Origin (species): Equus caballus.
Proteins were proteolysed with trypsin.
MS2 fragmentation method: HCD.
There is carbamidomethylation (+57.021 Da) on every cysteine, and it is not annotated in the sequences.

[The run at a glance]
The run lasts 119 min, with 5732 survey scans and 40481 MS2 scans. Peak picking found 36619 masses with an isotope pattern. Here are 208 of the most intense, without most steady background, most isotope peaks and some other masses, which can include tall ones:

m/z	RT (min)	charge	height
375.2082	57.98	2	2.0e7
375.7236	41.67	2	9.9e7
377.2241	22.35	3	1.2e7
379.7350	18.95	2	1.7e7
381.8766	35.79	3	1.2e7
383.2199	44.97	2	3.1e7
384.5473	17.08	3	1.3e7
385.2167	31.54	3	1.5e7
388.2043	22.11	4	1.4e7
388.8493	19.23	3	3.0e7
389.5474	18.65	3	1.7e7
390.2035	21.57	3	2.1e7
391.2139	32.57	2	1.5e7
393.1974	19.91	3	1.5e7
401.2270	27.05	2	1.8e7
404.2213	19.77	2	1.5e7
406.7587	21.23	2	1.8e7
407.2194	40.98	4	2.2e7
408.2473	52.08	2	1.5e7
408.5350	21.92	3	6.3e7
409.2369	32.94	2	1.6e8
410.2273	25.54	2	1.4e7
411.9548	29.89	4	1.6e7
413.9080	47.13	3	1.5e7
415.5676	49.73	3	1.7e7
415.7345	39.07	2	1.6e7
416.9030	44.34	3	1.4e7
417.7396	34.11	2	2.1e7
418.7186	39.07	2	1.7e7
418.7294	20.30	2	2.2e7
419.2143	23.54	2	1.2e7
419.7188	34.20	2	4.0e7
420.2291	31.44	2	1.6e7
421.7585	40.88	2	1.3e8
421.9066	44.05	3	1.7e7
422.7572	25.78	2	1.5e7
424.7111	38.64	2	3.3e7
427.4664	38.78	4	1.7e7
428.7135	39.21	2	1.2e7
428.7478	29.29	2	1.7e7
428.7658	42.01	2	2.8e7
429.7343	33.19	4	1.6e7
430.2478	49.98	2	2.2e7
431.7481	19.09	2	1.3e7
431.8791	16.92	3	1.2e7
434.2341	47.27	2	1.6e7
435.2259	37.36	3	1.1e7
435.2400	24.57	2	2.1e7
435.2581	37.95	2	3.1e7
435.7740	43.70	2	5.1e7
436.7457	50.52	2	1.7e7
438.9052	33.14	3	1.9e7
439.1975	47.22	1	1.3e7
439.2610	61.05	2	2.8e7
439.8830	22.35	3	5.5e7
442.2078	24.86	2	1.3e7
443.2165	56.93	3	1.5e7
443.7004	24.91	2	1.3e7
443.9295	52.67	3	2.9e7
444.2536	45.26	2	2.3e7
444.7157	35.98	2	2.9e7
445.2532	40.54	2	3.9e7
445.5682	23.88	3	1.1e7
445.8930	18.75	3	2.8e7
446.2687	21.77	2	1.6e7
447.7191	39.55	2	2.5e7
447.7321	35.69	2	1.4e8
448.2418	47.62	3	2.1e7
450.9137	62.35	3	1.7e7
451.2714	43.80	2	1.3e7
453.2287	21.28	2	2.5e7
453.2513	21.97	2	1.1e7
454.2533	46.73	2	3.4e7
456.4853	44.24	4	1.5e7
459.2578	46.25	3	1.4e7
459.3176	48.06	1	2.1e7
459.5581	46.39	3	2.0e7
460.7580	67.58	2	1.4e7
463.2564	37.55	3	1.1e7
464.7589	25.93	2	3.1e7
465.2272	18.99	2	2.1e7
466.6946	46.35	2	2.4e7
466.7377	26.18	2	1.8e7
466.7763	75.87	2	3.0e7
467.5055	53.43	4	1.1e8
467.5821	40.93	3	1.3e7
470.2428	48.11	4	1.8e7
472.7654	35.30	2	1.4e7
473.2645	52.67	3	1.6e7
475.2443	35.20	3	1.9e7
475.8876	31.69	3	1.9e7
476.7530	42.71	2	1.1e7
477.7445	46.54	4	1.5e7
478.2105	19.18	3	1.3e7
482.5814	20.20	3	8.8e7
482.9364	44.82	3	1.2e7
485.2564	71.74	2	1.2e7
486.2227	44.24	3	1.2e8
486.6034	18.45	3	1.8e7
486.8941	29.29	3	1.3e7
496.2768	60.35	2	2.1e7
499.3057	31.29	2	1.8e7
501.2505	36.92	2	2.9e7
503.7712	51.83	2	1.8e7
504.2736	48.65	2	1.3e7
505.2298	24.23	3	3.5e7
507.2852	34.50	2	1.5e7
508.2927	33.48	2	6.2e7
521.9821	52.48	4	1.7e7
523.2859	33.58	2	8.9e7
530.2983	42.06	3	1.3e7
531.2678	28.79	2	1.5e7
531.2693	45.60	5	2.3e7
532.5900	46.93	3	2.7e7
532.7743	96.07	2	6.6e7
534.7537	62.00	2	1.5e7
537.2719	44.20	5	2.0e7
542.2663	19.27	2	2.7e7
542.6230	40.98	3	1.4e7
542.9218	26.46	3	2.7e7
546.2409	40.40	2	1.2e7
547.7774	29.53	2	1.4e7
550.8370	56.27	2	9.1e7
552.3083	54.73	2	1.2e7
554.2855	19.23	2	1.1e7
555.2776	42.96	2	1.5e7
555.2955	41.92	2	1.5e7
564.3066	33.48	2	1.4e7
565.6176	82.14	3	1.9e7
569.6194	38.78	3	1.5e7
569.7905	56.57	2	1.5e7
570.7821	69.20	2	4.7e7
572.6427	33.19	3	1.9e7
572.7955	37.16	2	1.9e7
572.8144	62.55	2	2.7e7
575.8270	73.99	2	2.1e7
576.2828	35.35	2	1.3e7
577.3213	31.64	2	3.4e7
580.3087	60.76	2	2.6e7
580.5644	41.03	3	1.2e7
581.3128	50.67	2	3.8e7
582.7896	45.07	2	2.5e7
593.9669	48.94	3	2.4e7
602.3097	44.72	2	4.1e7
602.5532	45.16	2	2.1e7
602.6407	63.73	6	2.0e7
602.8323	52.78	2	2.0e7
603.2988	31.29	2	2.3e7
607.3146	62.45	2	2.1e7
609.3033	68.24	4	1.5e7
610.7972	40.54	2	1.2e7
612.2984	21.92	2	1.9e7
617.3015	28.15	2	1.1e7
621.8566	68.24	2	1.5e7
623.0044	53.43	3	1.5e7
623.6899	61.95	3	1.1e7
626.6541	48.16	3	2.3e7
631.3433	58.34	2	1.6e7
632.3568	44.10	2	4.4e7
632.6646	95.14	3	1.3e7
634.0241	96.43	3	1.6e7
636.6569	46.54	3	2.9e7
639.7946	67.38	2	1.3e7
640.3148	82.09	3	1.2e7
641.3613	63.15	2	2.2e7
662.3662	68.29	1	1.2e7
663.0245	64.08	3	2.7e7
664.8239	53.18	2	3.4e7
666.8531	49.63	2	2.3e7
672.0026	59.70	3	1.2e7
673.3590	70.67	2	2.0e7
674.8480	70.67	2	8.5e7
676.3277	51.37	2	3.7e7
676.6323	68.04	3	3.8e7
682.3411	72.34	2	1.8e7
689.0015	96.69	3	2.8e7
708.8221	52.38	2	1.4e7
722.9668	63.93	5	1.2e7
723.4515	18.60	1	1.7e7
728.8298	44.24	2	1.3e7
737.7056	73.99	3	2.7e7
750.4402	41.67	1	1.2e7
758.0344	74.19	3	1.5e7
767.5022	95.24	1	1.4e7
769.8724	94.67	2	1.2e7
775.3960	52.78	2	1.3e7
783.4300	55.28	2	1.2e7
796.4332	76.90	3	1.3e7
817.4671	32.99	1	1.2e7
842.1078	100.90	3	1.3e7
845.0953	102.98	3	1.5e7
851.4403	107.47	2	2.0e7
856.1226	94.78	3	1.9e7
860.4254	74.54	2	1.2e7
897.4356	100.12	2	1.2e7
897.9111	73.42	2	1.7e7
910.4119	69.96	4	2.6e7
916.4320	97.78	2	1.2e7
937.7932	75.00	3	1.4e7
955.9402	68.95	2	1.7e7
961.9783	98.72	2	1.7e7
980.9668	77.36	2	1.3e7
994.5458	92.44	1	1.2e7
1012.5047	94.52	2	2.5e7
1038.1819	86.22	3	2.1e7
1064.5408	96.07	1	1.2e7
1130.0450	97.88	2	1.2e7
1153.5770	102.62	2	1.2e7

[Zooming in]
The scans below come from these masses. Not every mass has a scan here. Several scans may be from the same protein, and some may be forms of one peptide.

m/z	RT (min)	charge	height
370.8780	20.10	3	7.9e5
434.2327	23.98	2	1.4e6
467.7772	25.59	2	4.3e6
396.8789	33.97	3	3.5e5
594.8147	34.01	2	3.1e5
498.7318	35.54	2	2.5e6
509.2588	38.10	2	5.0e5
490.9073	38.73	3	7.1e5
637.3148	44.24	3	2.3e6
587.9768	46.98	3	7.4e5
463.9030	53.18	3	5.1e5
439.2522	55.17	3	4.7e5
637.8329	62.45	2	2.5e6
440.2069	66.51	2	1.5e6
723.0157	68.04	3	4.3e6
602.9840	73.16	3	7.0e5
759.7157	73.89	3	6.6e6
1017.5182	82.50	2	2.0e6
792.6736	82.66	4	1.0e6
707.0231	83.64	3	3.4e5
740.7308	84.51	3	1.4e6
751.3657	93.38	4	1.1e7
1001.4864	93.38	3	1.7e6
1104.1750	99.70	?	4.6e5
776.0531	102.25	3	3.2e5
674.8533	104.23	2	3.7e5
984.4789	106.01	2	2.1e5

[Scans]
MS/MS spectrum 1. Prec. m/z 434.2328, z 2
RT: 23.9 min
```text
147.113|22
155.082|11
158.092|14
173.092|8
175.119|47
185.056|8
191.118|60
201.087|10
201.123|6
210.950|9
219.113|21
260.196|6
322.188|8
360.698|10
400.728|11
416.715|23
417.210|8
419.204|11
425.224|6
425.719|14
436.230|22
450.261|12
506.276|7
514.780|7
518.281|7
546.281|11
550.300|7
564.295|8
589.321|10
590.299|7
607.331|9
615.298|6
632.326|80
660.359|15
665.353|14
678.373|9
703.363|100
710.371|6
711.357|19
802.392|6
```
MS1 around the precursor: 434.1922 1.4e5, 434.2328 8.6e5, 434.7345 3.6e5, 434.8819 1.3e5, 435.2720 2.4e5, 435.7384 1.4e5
Peak assignments: 158.092 is y1-NH3, 175.119 is y1, 191.118 is a2, 219.113 is b2, 322.188 is y2, 360.698 is y6(2+), 419.204 is y3-NH3, 425.224 is precursor-H2O(2+), 425.719 is precursor-NH3(2+), 436.230 is y3, 518.281 is a5, 546.281 is b5, 632.326 is y5-NH3, 703.363 is y6-NH3
Peptide call: FAGRNFR (prob. 0.99)

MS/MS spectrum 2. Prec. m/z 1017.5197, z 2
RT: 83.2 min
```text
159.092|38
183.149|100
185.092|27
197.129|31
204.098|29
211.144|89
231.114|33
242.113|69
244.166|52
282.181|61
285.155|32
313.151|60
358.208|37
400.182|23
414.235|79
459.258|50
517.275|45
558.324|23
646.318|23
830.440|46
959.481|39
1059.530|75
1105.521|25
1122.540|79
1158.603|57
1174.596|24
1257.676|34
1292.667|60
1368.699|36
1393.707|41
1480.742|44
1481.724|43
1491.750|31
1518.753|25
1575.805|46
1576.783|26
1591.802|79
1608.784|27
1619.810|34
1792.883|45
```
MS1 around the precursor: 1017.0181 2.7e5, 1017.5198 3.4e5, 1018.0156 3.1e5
Peak assignments: 242.113 is internal-PSG, 313.151 is internal-PSGA, 400.182 is internal-PSGAS, 517.275 is y4, 646.318 is y5, 830.440 is y7, 959.481 is y8, 1105.521 is y9-NH3, 1122.540 is y9, 1292.667 is y11, 1393.707 is y12, 1480.742 is y13, 1608.784 is y15, 1792.883 is y17
Peptide call: AAVPSGASTGIYEALELRDN (prob. 0.90)

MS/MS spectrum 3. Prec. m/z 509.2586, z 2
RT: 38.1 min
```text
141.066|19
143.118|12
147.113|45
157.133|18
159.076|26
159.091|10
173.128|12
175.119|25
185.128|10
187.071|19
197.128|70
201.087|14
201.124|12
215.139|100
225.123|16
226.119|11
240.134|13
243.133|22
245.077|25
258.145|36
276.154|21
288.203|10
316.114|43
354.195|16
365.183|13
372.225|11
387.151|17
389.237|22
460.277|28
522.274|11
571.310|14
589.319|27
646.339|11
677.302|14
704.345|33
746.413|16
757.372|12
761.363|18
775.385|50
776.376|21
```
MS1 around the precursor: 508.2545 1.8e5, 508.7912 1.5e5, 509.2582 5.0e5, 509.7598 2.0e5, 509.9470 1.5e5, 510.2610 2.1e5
Peak assignments: 147.113 is y1, 157.133 is internal-LA-CO, 159.076 is internal-AD-CO, 185.128 is internal-LA, 187.071 is internal-AD, 201.087 is internal-EA, 215.139 is a2, 225.123 is b2-H2O, 243.133 is b2, 245.077 is internal-DE, 258.145 is y2-H2O, 276.154 is y2, 316.114 is internal-ADE, 387.151 is internal-ADEA, 389.237 is y3, 460.277 is y4, 571.310 is y5-H2O, 589.319 is y5, 704.345 is y6, 757.372 is y7-H2O, 775.385 is y7
Peptide call: ELADEALEK (prob. 0.99)

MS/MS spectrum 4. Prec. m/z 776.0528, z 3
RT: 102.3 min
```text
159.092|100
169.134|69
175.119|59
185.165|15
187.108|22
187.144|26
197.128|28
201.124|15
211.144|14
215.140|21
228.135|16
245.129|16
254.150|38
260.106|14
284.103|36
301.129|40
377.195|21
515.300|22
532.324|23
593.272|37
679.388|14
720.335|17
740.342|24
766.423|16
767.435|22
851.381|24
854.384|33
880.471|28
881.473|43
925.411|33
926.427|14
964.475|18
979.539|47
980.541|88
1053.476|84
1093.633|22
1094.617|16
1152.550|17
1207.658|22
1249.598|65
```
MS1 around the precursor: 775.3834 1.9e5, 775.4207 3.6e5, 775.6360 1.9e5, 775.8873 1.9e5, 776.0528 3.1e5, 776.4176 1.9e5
Peak assignments: 175.119 is y1, 228.135 is internal-VGA, 254.150 is internal-PVG, 377.195 is y3, 593.272 is y5, 720.335 is b6, 740.342 is y6, 851.381 is b7, 854.384 is y7, 925.411 is y8, 964.475 is b8, 1053.476 is y10, 1152.550 is y11, 1249.598 is y12
Peptide call: LAMQEFMILPVGAANFSEAMR (prob. 0.99)
Probably mixed in: GVWNIVNSFPFLR [z=2] - 532.324 is y4, 679.388 is y5, 766.423 is y6, 880.471 is y7, 979.539 is y8

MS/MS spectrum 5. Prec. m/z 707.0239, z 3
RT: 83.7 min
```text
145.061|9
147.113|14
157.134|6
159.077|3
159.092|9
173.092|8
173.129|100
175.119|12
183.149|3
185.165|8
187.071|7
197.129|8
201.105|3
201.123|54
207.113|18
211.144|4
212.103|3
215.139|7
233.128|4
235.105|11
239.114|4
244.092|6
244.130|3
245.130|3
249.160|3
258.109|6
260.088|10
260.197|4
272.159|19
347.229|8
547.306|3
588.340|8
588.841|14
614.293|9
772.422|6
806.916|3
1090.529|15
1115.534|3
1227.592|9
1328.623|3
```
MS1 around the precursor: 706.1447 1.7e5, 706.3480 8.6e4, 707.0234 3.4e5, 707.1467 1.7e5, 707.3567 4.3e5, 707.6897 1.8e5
Peak assignments: 147.113 is y1, 173.092 is internal-TA, 173.129 is a2, 197.129 is internal-LT-H2O, 201.123 is b2, 207.113 is internal-AY-CO, 215.139 is internal-LT, 235.105 is internal-AY, 239.114 is internal-TH, 244.130 is internal-TAA, 260.197 is y2, 272.159 is b3, 347.229 is y3, 547.306 is y5, 614.293 is y11(2+), 1090.529 is y10, 1227.592 is y11, 1328.623 is y12
Peptide call: SLAYLTAATHGLDEEAESLK (prob. 0.90)

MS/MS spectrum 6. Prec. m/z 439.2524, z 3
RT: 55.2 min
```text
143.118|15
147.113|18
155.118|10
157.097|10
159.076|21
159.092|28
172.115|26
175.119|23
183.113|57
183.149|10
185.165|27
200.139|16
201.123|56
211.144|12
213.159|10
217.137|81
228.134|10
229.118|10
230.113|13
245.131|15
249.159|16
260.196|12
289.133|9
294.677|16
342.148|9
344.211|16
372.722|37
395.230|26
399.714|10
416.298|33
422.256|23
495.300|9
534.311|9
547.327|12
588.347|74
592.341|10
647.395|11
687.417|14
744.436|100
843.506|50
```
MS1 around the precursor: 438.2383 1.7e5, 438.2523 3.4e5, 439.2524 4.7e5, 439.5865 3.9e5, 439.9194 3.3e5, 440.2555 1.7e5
Peak assignments: 157.097 is internal-VG, 175.119 is y1, 185.165 is internal-IV-CO, 200.139 is y3-NH3(2+), 201.123 is a2, 213.159 is internal-IV, 217.137 is internal-MI-CO, 229.118 is b2, 245.131 is internal-MI, 294.677 is y5(2+), 342.148 is b3-H2O, 344.211 is y6(2+), 372.722 is y7(2+), 416.298 is y3, 422.256 is y8(2+), 588.347 is y5, 687.417 is y6, 744.436 is y7, 843.506 is y8
Peptide call: EVMIVGVGDKIR (prob. 0.99)

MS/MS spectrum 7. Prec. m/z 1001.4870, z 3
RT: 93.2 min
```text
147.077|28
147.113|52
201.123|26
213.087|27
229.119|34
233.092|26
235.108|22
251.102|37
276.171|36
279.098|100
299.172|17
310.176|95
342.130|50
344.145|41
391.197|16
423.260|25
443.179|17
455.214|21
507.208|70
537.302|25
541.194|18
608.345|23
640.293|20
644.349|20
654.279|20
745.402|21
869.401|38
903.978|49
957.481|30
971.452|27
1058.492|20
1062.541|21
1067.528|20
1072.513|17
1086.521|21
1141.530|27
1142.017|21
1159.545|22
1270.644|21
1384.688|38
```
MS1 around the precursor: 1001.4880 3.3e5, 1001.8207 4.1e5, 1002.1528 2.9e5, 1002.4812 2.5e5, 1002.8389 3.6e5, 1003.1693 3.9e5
Peak assignments: 147.077 is y2-NH3(2+), 147.113 is y1, 201.123 is internal-DL-CO, 213.087 is internal-PD, 229.119 is internal-DL, 251.102 is a2, 276.171 is internal-FK, 279.098 is b2, 299.172 is internal-LAN, 310.176 is y2, 342.130 is internal-PDE, 344.145 is internal-DLD, 391.197 is internal-DFK, 423.260 is y3, 443.179 is internal-TPDE, 455.214 is internal-PDEL, 507.208 is b4, 537.302 is y4, 608.345 is y5, 640.293 is internal-PDELAN, 644.349 is internal-PNRYI, 654.279 is b5, 745.402 is internal-PNRYIT, 869.401 is b7, 903.978 is y15(2+), 1062.541 is y9, 1067.528 is y18(2+), 1141.530 is b19(2+)
Peptide call: YDLDFKSPDDPNRYITPDELANLYK (prob. 0.99)

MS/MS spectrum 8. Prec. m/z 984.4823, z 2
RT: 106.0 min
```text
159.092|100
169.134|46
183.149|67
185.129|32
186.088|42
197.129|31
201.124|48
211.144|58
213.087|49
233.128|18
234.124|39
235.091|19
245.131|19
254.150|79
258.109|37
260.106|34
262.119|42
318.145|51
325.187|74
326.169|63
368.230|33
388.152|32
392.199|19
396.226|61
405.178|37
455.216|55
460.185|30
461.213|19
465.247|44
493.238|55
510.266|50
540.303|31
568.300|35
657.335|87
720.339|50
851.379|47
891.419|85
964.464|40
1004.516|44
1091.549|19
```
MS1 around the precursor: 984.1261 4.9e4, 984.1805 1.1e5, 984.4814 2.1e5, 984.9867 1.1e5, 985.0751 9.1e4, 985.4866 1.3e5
Relative to scan 4, the neutral mass is about 358.19 Da lighter. Shared peaks include scan 4's b6, b7 and b8. Shifted by that mass: that scan's y5 to 235.091 (y2 here), y12 to 891.419 (y9 here).
Peak assignments: 185.129 is b2, 235.091 is y2, 720.339 is b6, 851.379 is b7, 891.419 is y9, 964.464 is b8, 1004.516 is y10
Peptide call: LAMQEFMILPVGAANFSE (prob. 0.90)

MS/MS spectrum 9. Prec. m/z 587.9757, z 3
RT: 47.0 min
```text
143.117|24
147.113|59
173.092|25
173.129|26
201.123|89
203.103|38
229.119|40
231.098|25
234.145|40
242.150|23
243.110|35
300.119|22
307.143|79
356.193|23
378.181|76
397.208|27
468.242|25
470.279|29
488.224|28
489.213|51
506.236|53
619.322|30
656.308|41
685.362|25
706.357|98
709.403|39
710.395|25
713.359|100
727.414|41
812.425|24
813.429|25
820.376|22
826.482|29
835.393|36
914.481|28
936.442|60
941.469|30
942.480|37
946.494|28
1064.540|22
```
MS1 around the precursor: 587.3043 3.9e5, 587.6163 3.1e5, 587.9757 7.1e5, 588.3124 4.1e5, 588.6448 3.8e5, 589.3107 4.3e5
Peak assignments: 147.113 is y1, 173.129 is internal-VT-CO, 201.123 is internal-VT, 203.103 is internal-TE-CO, 231.098 is internal-TE, 242.150 is internal-QI, 243.110 is internal-NQ, 307.143 is y2, 356.193 is internal-NQI, 378.181 is y3, 470.279 is b4, 489.213 is y4-NH3, 506.236 is y4, 619.322 is y5, 706.357 is y6, 709.403 is b7-H2O, 710.395 is b7-NH3, 727.414 is b7, 826.482 is b8, 835.393 is y7, 936.442 is y8
Peptide call: KVNQIGSVTESLQACK (prob. 0.75); else KVNQIGSVTESIQACK (prob. 0.25)
The sequence fits with Ile and with Leu.

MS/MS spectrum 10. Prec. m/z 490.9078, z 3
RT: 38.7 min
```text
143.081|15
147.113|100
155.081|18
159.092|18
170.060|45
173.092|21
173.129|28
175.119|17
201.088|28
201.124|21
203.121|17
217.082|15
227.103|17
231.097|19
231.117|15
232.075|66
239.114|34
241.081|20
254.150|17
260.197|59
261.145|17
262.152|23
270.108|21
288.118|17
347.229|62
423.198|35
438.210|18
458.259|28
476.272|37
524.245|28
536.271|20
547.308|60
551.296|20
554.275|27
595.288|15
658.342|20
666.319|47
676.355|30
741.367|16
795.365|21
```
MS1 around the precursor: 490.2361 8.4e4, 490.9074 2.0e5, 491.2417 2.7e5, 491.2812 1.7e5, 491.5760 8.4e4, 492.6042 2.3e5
Relative to scan 5, the neutral mass is about 648.35 Da lighter. Recurring here: scan 5's y1, y2, y3 and y5.
Peak assignments: 143.081 is b2, 147.113 is y1, 155.081 is internal-AT-H2O, 173.092 is internal-AT, 173.129 is internal-SL-CO, 201.088 is internal-EA, 201.124 is internal-SL, 217.082 is internal-ES, 239.114 is internal-TH, 260.197 is y2, 270.108 is internal-AES-H2O, 288.118 is internal-AES, 347.229 is y3, 423.198 is internal-HGLD, 438.210 is b5, 458.259 is y4-H2O, 476.272 is y4, 547.308 is y5, 551.296 is b6, 658.342 is y6-H2O, 666.319 is b7, 676.355 is y6, 795.365 is b8
Peptide call: AATHGLDEEAESLK (prob. 0.99)

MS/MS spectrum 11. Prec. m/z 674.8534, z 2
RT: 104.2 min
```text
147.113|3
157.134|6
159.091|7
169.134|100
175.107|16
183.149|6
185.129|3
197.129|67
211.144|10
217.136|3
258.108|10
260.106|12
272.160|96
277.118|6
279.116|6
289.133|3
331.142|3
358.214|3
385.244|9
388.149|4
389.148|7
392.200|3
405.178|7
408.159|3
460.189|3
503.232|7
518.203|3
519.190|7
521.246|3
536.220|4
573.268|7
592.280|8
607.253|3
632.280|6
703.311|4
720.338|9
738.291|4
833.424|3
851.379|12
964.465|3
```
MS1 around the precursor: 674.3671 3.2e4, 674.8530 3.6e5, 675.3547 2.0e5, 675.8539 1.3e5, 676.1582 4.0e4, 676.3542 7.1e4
Relative to scan 8, this peptide measures about 619.26 Da lighter. Recurring here: that scan's b2, b6, b7 and b8. Shifted by that mass: scan 8's y9 to 272.160 (y3 here).
Peak assignments: 157.134 is a2, 175.107 is y2, 185.129 is b2, 272.160 is y3, 331.142 is internal-AMQ, 358.214 is internal-MIL, 385.244 is y4, 389.148 is internal-MQE, 392.200 is internal-FMI, 405.178 is internal-QEF, 408.159 is internal-EFM, 460.189 is internal-AMQE, 521.246 is internal-EFMI, 536.220 is internal-MQEF, 573.268 is b5, 703.311 is b6-NH3, 720.338 is b6, 851.379 is b7, 964.465 is b8
Peptide call: LAMQEFMILPVG (prob. 0.99)

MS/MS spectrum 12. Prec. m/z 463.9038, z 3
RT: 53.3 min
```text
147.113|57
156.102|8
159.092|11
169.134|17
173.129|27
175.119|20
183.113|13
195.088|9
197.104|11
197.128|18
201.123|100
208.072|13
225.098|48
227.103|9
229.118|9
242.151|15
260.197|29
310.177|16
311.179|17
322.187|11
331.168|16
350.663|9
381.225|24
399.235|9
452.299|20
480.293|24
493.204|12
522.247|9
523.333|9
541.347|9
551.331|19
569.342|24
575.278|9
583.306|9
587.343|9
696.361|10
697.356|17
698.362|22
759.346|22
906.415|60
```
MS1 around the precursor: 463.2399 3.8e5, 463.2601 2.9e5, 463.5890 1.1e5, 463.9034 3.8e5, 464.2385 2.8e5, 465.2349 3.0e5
Peak assignments: 147.113 is y1, 197.104 is a2, 225.098 is b2, 260.197 is y2, 350.663 is b6(2+), 583.306 is y10(2+)
Peptide call: SHFGRDLMADLK (prob. 0.90)

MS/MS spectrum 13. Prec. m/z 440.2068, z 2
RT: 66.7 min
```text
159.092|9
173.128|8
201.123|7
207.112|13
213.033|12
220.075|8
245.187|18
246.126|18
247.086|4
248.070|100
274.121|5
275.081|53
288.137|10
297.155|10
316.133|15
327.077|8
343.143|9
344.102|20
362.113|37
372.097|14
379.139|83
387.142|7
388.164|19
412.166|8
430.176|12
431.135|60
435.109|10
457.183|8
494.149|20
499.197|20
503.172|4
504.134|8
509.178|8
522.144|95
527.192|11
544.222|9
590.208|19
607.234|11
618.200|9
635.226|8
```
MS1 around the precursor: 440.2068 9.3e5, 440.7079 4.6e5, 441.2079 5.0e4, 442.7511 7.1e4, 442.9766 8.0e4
Peak assignments: 220.075 is a2, 245.187 is y2, 248.070 is b2, 344.102 is b3-H2O, 362.113 is b3, 388.164 is internal-NCL, 435.109 is internal-CNC, 494.149 is a4, 504.134 is b4-H2O, 522.144 is b4, 607.234 is a5, 618.200 is b5-NH3, 635.226 is b5
Peptide call: SCNCLLL (prob. 0.80); else none of these (prob. 0.20)

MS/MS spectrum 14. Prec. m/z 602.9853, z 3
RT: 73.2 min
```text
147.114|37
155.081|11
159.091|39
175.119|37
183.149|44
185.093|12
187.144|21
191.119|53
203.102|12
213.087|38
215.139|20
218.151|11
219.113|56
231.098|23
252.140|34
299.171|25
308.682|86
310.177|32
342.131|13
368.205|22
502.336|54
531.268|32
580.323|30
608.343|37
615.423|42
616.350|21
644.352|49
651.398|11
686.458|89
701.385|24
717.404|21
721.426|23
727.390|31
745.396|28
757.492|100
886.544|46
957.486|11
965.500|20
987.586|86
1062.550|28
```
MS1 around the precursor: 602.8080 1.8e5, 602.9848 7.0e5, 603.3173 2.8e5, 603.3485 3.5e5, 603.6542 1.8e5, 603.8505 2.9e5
Compared with scan 7, this peptide measures about 1195.51 Da lighter. Shared peaks include scan 7's y1, y2, y5 and y9.
Peak assignments: 147.114 is y1, 299.171 is internal-LAN, 310.177 is y2, 342.131 is internal-PDE, 368.205 is b3, 531.268 is b4, 608.343 is y5, 644.352 is b5, 717.404 is a6, 721.426 is y6, 727.390 is b6-H2O, 745.396 is b6, 957.486 is b8, 965.500 is y8, 1062.550 is y9
Peptide call: PNRYITPDELANLYK (prob. 0.99)

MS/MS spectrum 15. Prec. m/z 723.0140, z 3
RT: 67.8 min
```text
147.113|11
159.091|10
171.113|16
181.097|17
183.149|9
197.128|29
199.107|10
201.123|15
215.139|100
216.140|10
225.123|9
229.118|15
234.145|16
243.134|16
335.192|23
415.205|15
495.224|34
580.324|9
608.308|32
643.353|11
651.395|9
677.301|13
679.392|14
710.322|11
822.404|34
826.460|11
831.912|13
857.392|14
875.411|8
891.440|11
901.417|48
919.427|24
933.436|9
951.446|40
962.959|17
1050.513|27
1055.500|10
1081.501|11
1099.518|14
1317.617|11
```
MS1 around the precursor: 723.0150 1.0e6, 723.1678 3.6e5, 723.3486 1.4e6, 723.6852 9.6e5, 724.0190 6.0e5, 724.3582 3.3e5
Peak assignments: 147.113 is y1, 171.113 is internal-PT-CO, 181.097 is internal-PT-H2O, 199.107 is internal-PT, 201.123 is internal-TV, 215.139 is a2, 225.123 is b2-H2O, 229.118 is internal-VE, 234.145 is y2, 243.134 is b2, 335.192 is y3, 415.205 is internal-SRGN, 495.224 is y4, 608.308 is y5, 822.404 is y7, 831.912 is y15(2+), 901.417 is b8-H2O, 919.427 is b8, 933.436 is y8-H2O, 951.446 is y8, 962.959 is y17(2+), 1050.513 is y9, 1099.518 is b10-H2O
Peptide call: EIFDSRGNPTVEVDLCTSK (prob. 0.99)

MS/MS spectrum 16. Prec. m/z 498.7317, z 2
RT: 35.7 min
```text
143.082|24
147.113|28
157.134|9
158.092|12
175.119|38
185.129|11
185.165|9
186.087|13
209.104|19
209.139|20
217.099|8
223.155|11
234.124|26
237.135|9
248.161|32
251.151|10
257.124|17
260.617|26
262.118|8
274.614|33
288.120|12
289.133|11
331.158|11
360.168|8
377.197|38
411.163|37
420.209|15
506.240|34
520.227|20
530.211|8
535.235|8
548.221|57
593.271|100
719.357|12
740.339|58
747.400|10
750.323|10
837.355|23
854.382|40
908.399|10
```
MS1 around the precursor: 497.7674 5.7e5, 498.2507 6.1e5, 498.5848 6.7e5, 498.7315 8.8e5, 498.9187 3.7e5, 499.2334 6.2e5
Compared with scan 4, this peptide measures about 1329.69 Da lighter. Shared peaks include scan 4's y1, y3, y5, y6 and y7.
Peak assignments: 143.082 is b2, 158.092 is y1-NH3, 175.119 is y1, 186.087 is internal-AN, 234.124 is internal-NF-CO, 257.124 is b3, 262.118 is internal-NF, 288.120 is internal-SEA, 289.133 is y2-NH3, 360.168 is y3-NH3, 377.197 is y3, 506.240 is y4, 593.271 is y5, 740.339 is y6, 837.355 is y7-NH3, 854.382 is y7, 908.399 is y8-NH3
Peptide call: AANFSEAMR (prob. 0.99)

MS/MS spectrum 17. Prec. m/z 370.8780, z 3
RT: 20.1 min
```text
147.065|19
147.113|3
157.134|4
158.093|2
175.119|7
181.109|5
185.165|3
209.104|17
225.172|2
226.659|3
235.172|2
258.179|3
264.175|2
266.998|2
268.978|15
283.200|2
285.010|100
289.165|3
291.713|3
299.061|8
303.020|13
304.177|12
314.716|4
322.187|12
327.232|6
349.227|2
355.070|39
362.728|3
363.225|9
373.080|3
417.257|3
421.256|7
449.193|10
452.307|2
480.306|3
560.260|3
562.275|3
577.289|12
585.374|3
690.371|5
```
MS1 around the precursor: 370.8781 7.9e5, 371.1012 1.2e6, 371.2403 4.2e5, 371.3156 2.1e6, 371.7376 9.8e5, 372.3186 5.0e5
Peak assignments: 147.113 is y1, 181.109 is a2, 209.104 is b2, 304.177 is b3-H2O, 322.187 is b3, 417.257 is y3, 421.256 is b4, 560.260 is y4-NH3, 577.289 is y4, 690.371 is y5
Peptide call: HAIVICNRK (prob. 0.99)

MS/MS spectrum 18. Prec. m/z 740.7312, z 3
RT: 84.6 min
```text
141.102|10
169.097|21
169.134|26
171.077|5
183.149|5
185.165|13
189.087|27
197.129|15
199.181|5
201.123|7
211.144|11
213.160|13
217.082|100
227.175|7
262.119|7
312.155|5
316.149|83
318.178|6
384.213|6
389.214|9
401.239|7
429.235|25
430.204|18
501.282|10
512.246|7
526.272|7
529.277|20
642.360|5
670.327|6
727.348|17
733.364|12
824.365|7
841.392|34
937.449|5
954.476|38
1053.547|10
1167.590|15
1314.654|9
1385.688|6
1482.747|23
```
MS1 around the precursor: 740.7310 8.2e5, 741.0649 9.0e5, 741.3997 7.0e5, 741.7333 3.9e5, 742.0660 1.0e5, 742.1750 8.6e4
Peak assignments: 141.102 is internal-PA-CO, 169.097 is internal-PA, 169.134 is internal-PV-CO, 183.149 is internal-LP-CO, 185.165 is internal-VI-CO, 189.087 is a2, 197.129 is internal-PV, 199.181 is internal-IL-CO, 211.144 is internal-LP, 213.160 is internal-VI, 217.082 is b2, 227.175 is internal-IL, 262.119 is internal-FN, 316.149 is b3, 318.178 is y3, 389.214 is y4, 401.239 is a4, 429.235 is b4, 526.272 is y5, 529.277 is internal-PAFNV, 642.360 is internal-PAFNVI, 670.327 is y7, 727.348 is y8, 733.364 is y15-NH3(2+), 824.365 is y9-NH3, 841.392 is y9, 937.449 is y10-NH3, 954.476 is y10, 1053.547 is y11, 1167.590 is y12, 1314.654 is y13, 1385.688 is y14, 1482.747 is y15
Peptide call: SEVILPVPAFNVINGGSHAGNK (prob. 0.99)

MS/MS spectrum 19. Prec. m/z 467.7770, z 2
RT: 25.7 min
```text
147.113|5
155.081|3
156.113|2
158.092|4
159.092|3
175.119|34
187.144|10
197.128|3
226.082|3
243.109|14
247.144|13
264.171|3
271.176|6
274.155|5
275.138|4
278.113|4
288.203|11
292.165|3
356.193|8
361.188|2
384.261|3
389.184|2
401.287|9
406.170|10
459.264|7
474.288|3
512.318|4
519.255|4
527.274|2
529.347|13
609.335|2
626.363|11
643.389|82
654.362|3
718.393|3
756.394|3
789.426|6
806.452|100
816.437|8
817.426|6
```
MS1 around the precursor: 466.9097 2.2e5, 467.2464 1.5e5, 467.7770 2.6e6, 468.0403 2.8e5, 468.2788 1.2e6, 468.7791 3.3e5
Peak assignments: 158.092 is y1-NH3, 175.119 is y1, 243.109 is internal-NQ, 264.171 is a2, 271.176 is y2-NH3, 274.155 is b2-H2O, 275.138 is b2-NH3, 278.113 is internal-YN, 288.203 is y2, 292.165 is b2, 356.193 is internal-NQI, 384.261 is y3-NH3, 389.184 is b3-NH3, 401.287 is y3, 406.170 is internal-YNQ, 459.264 is precursor-NH3(2+), 512.318 is y4-NH3, 519.255 is internal-YNQI, 529.347 is y4, 626.363 is y5-NH3, 643.389 is y5, 789.426 is y6-NH3, 806.452 is y6
Peptide call: KYNQILR (prob. 0.90); else KYNQLLR (prob. 0.05)
The sequence fits with Ile and with Leu.

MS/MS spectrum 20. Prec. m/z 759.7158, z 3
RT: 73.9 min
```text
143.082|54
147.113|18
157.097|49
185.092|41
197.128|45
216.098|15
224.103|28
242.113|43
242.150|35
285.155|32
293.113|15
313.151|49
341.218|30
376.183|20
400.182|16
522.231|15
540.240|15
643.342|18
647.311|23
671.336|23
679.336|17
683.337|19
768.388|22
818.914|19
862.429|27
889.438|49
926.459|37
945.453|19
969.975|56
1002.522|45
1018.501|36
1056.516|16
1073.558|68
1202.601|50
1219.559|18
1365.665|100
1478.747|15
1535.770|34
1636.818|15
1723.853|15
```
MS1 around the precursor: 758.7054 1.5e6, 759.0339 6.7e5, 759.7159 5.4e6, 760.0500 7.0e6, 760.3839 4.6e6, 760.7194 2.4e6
Compared with scan 2, this peptide measures about 243.10 Da heavier. Shifted by that mass: scan 2's y5 to 889.438 (y7 here), y7 to 1073.558 (y9 here), y8 to 1202.601 (y10 here), y9 to 1365.665 (y11 here), y11 to 1535.770 (y13 here).
Peak assignments: 143.082 is b2, 147.113 is y1, 157.097 is internal-PS-CO, 185.092 is internal-PS, 197.128 is internal-VP, 216.098 is internal-SGA, 224.103 is internal-PSG-H2O, 242.113 is internal-PSG, 242.150 is b3, 293.113 is internal-YE, 313.151 is internal-PSGA, 376.183 is y3, 400.182 is internal-PSGAS, 647.311 is y5, 679.336 is y19(3+), 683.337 is y11(2+), 768.388 is y13(2+), 818.914 is y14(2+), 862.429 is y15(2+), 889.438 is y7, 926.459 is y17(2+), 969.975 is y18(2+), 1002.522 is y8, 1018.501 is y19(2+), 1073.558 is y9, 1202.601 is y10, 1365.665 is y11, 1478.747 is y12, 1535.770 is y13, 1636.818 is y14, 1723.853 is y15
Peptide call: AAVPSGASTGIYEALELRDNDK (prob. 0.99)

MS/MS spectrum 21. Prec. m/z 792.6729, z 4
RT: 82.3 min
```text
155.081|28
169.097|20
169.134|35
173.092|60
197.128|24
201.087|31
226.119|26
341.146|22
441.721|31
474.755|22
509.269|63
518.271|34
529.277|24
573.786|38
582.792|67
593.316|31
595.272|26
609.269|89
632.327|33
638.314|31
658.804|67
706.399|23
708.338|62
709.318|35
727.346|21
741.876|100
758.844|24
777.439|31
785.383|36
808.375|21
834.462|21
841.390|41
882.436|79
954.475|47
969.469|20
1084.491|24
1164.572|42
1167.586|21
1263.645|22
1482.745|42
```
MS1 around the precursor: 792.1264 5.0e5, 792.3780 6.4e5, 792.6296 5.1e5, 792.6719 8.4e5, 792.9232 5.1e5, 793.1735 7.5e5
Relative to scan 18, this peptide measures about 947.49 Da heavier. The peaks in common include that scan's y8, y9, y10, y12 and y15. Moved by the same mass: that scan's b2 to 1164.572 (b11 here), b3 to 1263.645 (b12 here).
Peak assignments: 169.097 is internal-PA, 169.134 is internal-PV-CO, 197.128 is internal-PV, 474.755 is b9(2+), 509.269 is b10-H2O(2+), 518.271 is b10(2+), 529.277 is internal-PAFNV, 573.786 is b11-H2O(2+), 582.792 is b11(2+), 593.316 is b5, 632.327 is b12(2+), 706.399 is b6, 727.346 is y8, 741.876 is y15(2+), 777.439 is b7, 834.462 is b8, 841.390 is y9, 954.475 is y10, 1164.572 is b11, 1167.586 is y12, 1263.645 is b12, 1482.745 is y15
Peptide call: RHIADLAGNSEVILPVPAFNVINGGSHAGNK (prob. 0.90)

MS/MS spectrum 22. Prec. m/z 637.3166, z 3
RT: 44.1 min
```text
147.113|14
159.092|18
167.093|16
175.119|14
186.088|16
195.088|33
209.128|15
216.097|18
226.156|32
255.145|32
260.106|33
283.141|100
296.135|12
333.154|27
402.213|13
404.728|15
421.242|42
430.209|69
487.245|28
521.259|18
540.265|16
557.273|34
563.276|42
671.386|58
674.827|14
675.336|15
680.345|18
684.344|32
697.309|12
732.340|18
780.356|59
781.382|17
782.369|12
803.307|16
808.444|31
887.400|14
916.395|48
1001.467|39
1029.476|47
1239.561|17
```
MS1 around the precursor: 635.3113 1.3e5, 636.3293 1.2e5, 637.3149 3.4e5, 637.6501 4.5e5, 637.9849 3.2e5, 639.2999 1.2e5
Peak assignments: no ion series assigned
Peptide call: unassigned

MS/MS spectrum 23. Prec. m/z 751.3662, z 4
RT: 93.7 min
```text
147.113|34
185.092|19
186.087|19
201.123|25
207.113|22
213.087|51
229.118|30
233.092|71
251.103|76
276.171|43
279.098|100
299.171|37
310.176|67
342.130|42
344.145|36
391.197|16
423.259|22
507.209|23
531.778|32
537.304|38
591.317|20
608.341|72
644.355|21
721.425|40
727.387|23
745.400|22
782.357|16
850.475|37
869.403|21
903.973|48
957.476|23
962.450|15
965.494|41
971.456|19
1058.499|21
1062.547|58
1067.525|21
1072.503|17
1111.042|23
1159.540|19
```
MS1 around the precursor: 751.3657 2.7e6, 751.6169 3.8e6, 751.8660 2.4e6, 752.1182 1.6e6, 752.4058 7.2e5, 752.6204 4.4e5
The same neutral mass as scan 7, at another charge. The peaks in common include that scan's y1, y2, y3, y4, y5, y9, y15(2+) and y18(2+).
Peak assignments: 147.113 is y1, 185.092 is internal-SP, 186.087 is internal-AN, 201.123 is internal-DL-CO, 213.087 is internal-PD, 229.118 is internal-DL, 251.103 is a2, 276.171 is internal-FK, 279.098 is b2, 299.171 is internal-LAN, 310.176 is y2, 342.130 is internal-PDE, 344.145 is internal-DLD, 391.197 is internal-DFK, 423.259 is y3, 507.209 is b4, 531.778 is y9(2+), 537.304 is y4, 591.317 is y5-NH3, 608.341 is y5, 644.355 is internal-PNRYI, 721.425 is y6, 745.400 is internal-PNRYIT, 850.475 is y7, 869.403 is b7, 903.973 is y15(2+), 962.450 is b16-NH3(2+), 965.494 is y8, 1062.547 is y9, 1067.525 is y18(2+), 1111.042 is y19(2+)
Peptide call: YDLDFKSPDDPNRYITPDELANLYK (prob. 0.99)

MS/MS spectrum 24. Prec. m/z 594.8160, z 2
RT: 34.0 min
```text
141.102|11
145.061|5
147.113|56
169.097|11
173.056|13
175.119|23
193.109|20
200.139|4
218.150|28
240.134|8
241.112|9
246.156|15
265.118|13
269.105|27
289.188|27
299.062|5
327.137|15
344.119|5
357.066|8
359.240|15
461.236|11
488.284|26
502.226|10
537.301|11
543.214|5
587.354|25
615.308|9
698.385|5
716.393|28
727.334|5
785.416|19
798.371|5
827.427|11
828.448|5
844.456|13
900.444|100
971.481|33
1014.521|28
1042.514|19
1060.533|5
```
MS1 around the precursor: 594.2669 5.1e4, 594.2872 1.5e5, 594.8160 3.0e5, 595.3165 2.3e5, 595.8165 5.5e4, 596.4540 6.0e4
Peak assignments: 147.113 is y1, 200.139 is y2-H2O, 218.150 is y2, 289.188 is y3, 502.226 is b4, 615.308 is b5, 785.416 is b7, 900.444 is b8, 971.481 is b9, 1014.521 is a10, 1042.514 is b10
Peptide call: WSDIIGLDAAK (prob. 0.90)

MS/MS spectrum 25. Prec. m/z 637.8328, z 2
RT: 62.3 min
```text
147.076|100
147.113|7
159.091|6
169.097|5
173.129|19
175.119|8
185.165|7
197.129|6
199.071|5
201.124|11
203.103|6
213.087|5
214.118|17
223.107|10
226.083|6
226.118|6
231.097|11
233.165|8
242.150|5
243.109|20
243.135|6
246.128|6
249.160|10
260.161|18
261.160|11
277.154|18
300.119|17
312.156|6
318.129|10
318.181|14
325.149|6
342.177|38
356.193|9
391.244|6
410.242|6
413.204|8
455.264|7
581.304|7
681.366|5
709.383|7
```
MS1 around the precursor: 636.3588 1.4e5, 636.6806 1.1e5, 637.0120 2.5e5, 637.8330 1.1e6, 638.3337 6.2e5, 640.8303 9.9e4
Peak assignments: 147.076 is y1, 173.129 is internal-VT-CO, 201.124 is internal-VT, 203.103 is internal-TE-CO, 213.087 is internal-TE-H2O, 214.118 is b2, 231.097 is internal-TE, 242.150 is y2-H2O, 243.109 is internal-NQ, 243.135 is y2-NH3, 260.161 is y2, 300.119 is internal-TES-H2O, 318.129 is internal-TES, 325.149 is b3-NH3, 342.177 is b3, 356.193 is internal-NQI, 455.264 is b4, 581.304 is b6-H2O
Peptide call: VNQIGSVTESLQ (prob. 0.65); else VNQIGSVTESIQ (prob. 0.20); else none of these (prob. 0.15)
The sequence fits with Ile and with Leu.

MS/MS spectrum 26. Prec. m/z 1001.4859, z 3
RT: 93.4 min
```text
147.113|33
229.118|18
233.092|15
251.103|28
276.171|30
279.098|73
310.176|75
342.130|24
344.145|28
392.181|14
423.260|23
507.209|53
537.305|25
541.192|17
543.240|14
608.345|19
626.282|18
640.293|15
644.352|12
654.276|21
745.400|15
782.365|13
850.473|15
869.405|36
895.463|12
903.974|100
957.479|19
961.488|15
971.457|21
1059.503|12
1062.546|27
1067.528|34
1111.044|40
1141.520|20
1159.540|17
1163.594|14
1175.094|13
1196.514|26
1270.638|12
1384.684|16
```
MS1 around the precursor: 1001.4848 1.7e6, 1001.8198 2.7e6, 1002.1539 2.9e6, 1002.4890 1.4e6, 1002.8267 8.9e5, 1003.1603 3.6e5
The same neutral mass as scan 23, at another charge and at about the same time. The peaks in common include that scan's y3, y4, y5, y7, y9, y15(2+), y18(2+) and y19(2+).
Peak assignments: 147.113 is y1, 229.118 is internal-DL, 251.103 is a2, 276.171 is internal-FK, 279.098 is b2, 310.176 is y2, 342.130 is internal-PDE, 344.145 is internal-DLD, 392.181 is b3, 423.260 is y3, 507.209 is b4, 537.305 is y4, 608.345 is y5, 626.282 is a5, 640.293 is internal-PDELAN, 644.352 is internal-PNRYI, 654.276 is b5, 745.400 is internal-PNRYIT, 782.365 is b6, 850.473 is y7, 869.405 is b7, 895.463 is y15-NH3(2+), 903.974 is y15(2+), 961.488 is y16(2+), 1062.546 is y9, 1067.528 is y18(2+), 1111.044 is y19(2+), 1141.520 is b19(2+), 1163.594 is y10, 1175.094 is y20(2+), 1196.514 is b10
Peptide call: YDLDFKSPDDPNRYITPDELANLYK (prob. 0.99)

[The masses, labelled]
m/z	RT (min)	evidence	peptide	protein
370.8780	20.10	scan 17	HAIVICNRK	COPA
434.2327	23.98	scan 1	FAGRNFR	ENO1
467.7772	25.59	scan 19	KYNQILR	ENO1
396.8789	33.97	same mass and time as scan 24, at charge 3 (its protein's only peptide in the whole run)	WSDIIGLDAAK	KATNAL2 (rests on one peptide)
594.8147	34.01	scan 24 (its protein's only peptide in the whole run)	WSDIIGLDAAK	KATNAL2 (rests on one peptide)
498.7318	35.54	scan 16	AANFSEAMR	ENO1
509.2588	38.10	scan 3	ELADEALEK	ACSS2
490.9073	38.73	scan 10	AATHGLDEEAESLK	COPA
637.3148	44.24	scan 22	unknown	-
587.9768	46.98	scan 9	KVNQIGSVTESLQACK (I or L uncertain)	ENO1
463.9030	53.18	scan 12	SHFGRDLMADLK	ANXA6
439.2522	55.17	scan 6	EVMIVGVGDKIR	ATP5F1C
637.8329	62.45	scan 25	VNQIGSVTESLQ (I or L uncertain)	ENO1
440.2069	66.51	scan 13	SCNCLLL (uncertain)	ENO1, if the peptide is right
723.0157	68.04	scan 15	EIFDSRGNPTVEVDLCTSK	ENO1
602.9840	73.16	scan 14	PNRYITPDELANLYK	ENO1
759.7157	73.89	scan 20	AAVPSGASTGIYEALELRDNDK	ENO1
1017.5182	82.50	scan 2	AAVPSGASTGIYEALELRDN	ENO1
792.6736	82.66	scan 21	RHIADLAGNSEVILPVPAFNVINGGSHAGNK	ENO1
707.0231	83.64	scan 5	SLAYLTAATHGLDEEAESLK	COPA
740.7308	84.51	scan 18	SEVILPVPAFNVINGGSHAGNK	ENO1
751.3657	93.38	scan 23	YDLDFKSPDDPNRYITPDELANLYK	ENO1
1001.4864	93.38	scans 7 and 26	YDLDFKSPDDPNRYITPDELANLYK	ENO1
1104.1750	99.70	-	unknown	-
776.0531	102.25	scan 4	LAMQEFMILPVGAANFSEAMR	ENO1
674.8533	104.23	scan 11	LAMQEFMILPVG	ENO1
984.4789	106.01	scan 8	LAMQEFMILPVGAANFSE	ENO1

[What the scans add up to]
- Scans 1, 2, 4, 7, 8, 9, 11, 14, 15, 16, 18, 19, 20, 21, 23, 25 and 26: 15 peptides of phosphopyruvate hydratase (ENO1, A0A3Q2IEM4). These scans cover residues 133-151, 156-177, 255-306, 380-404, 466-481, 529-535 and 546-552 of its 557 residues. Scan 13 may belong here too.
- Scans 5, 10 and 17: 3 peptides of Coatomer subunit alpha (COPA, F6SRZ6). These scans cover residues 509-517 and 756-775 of its 1187 residues.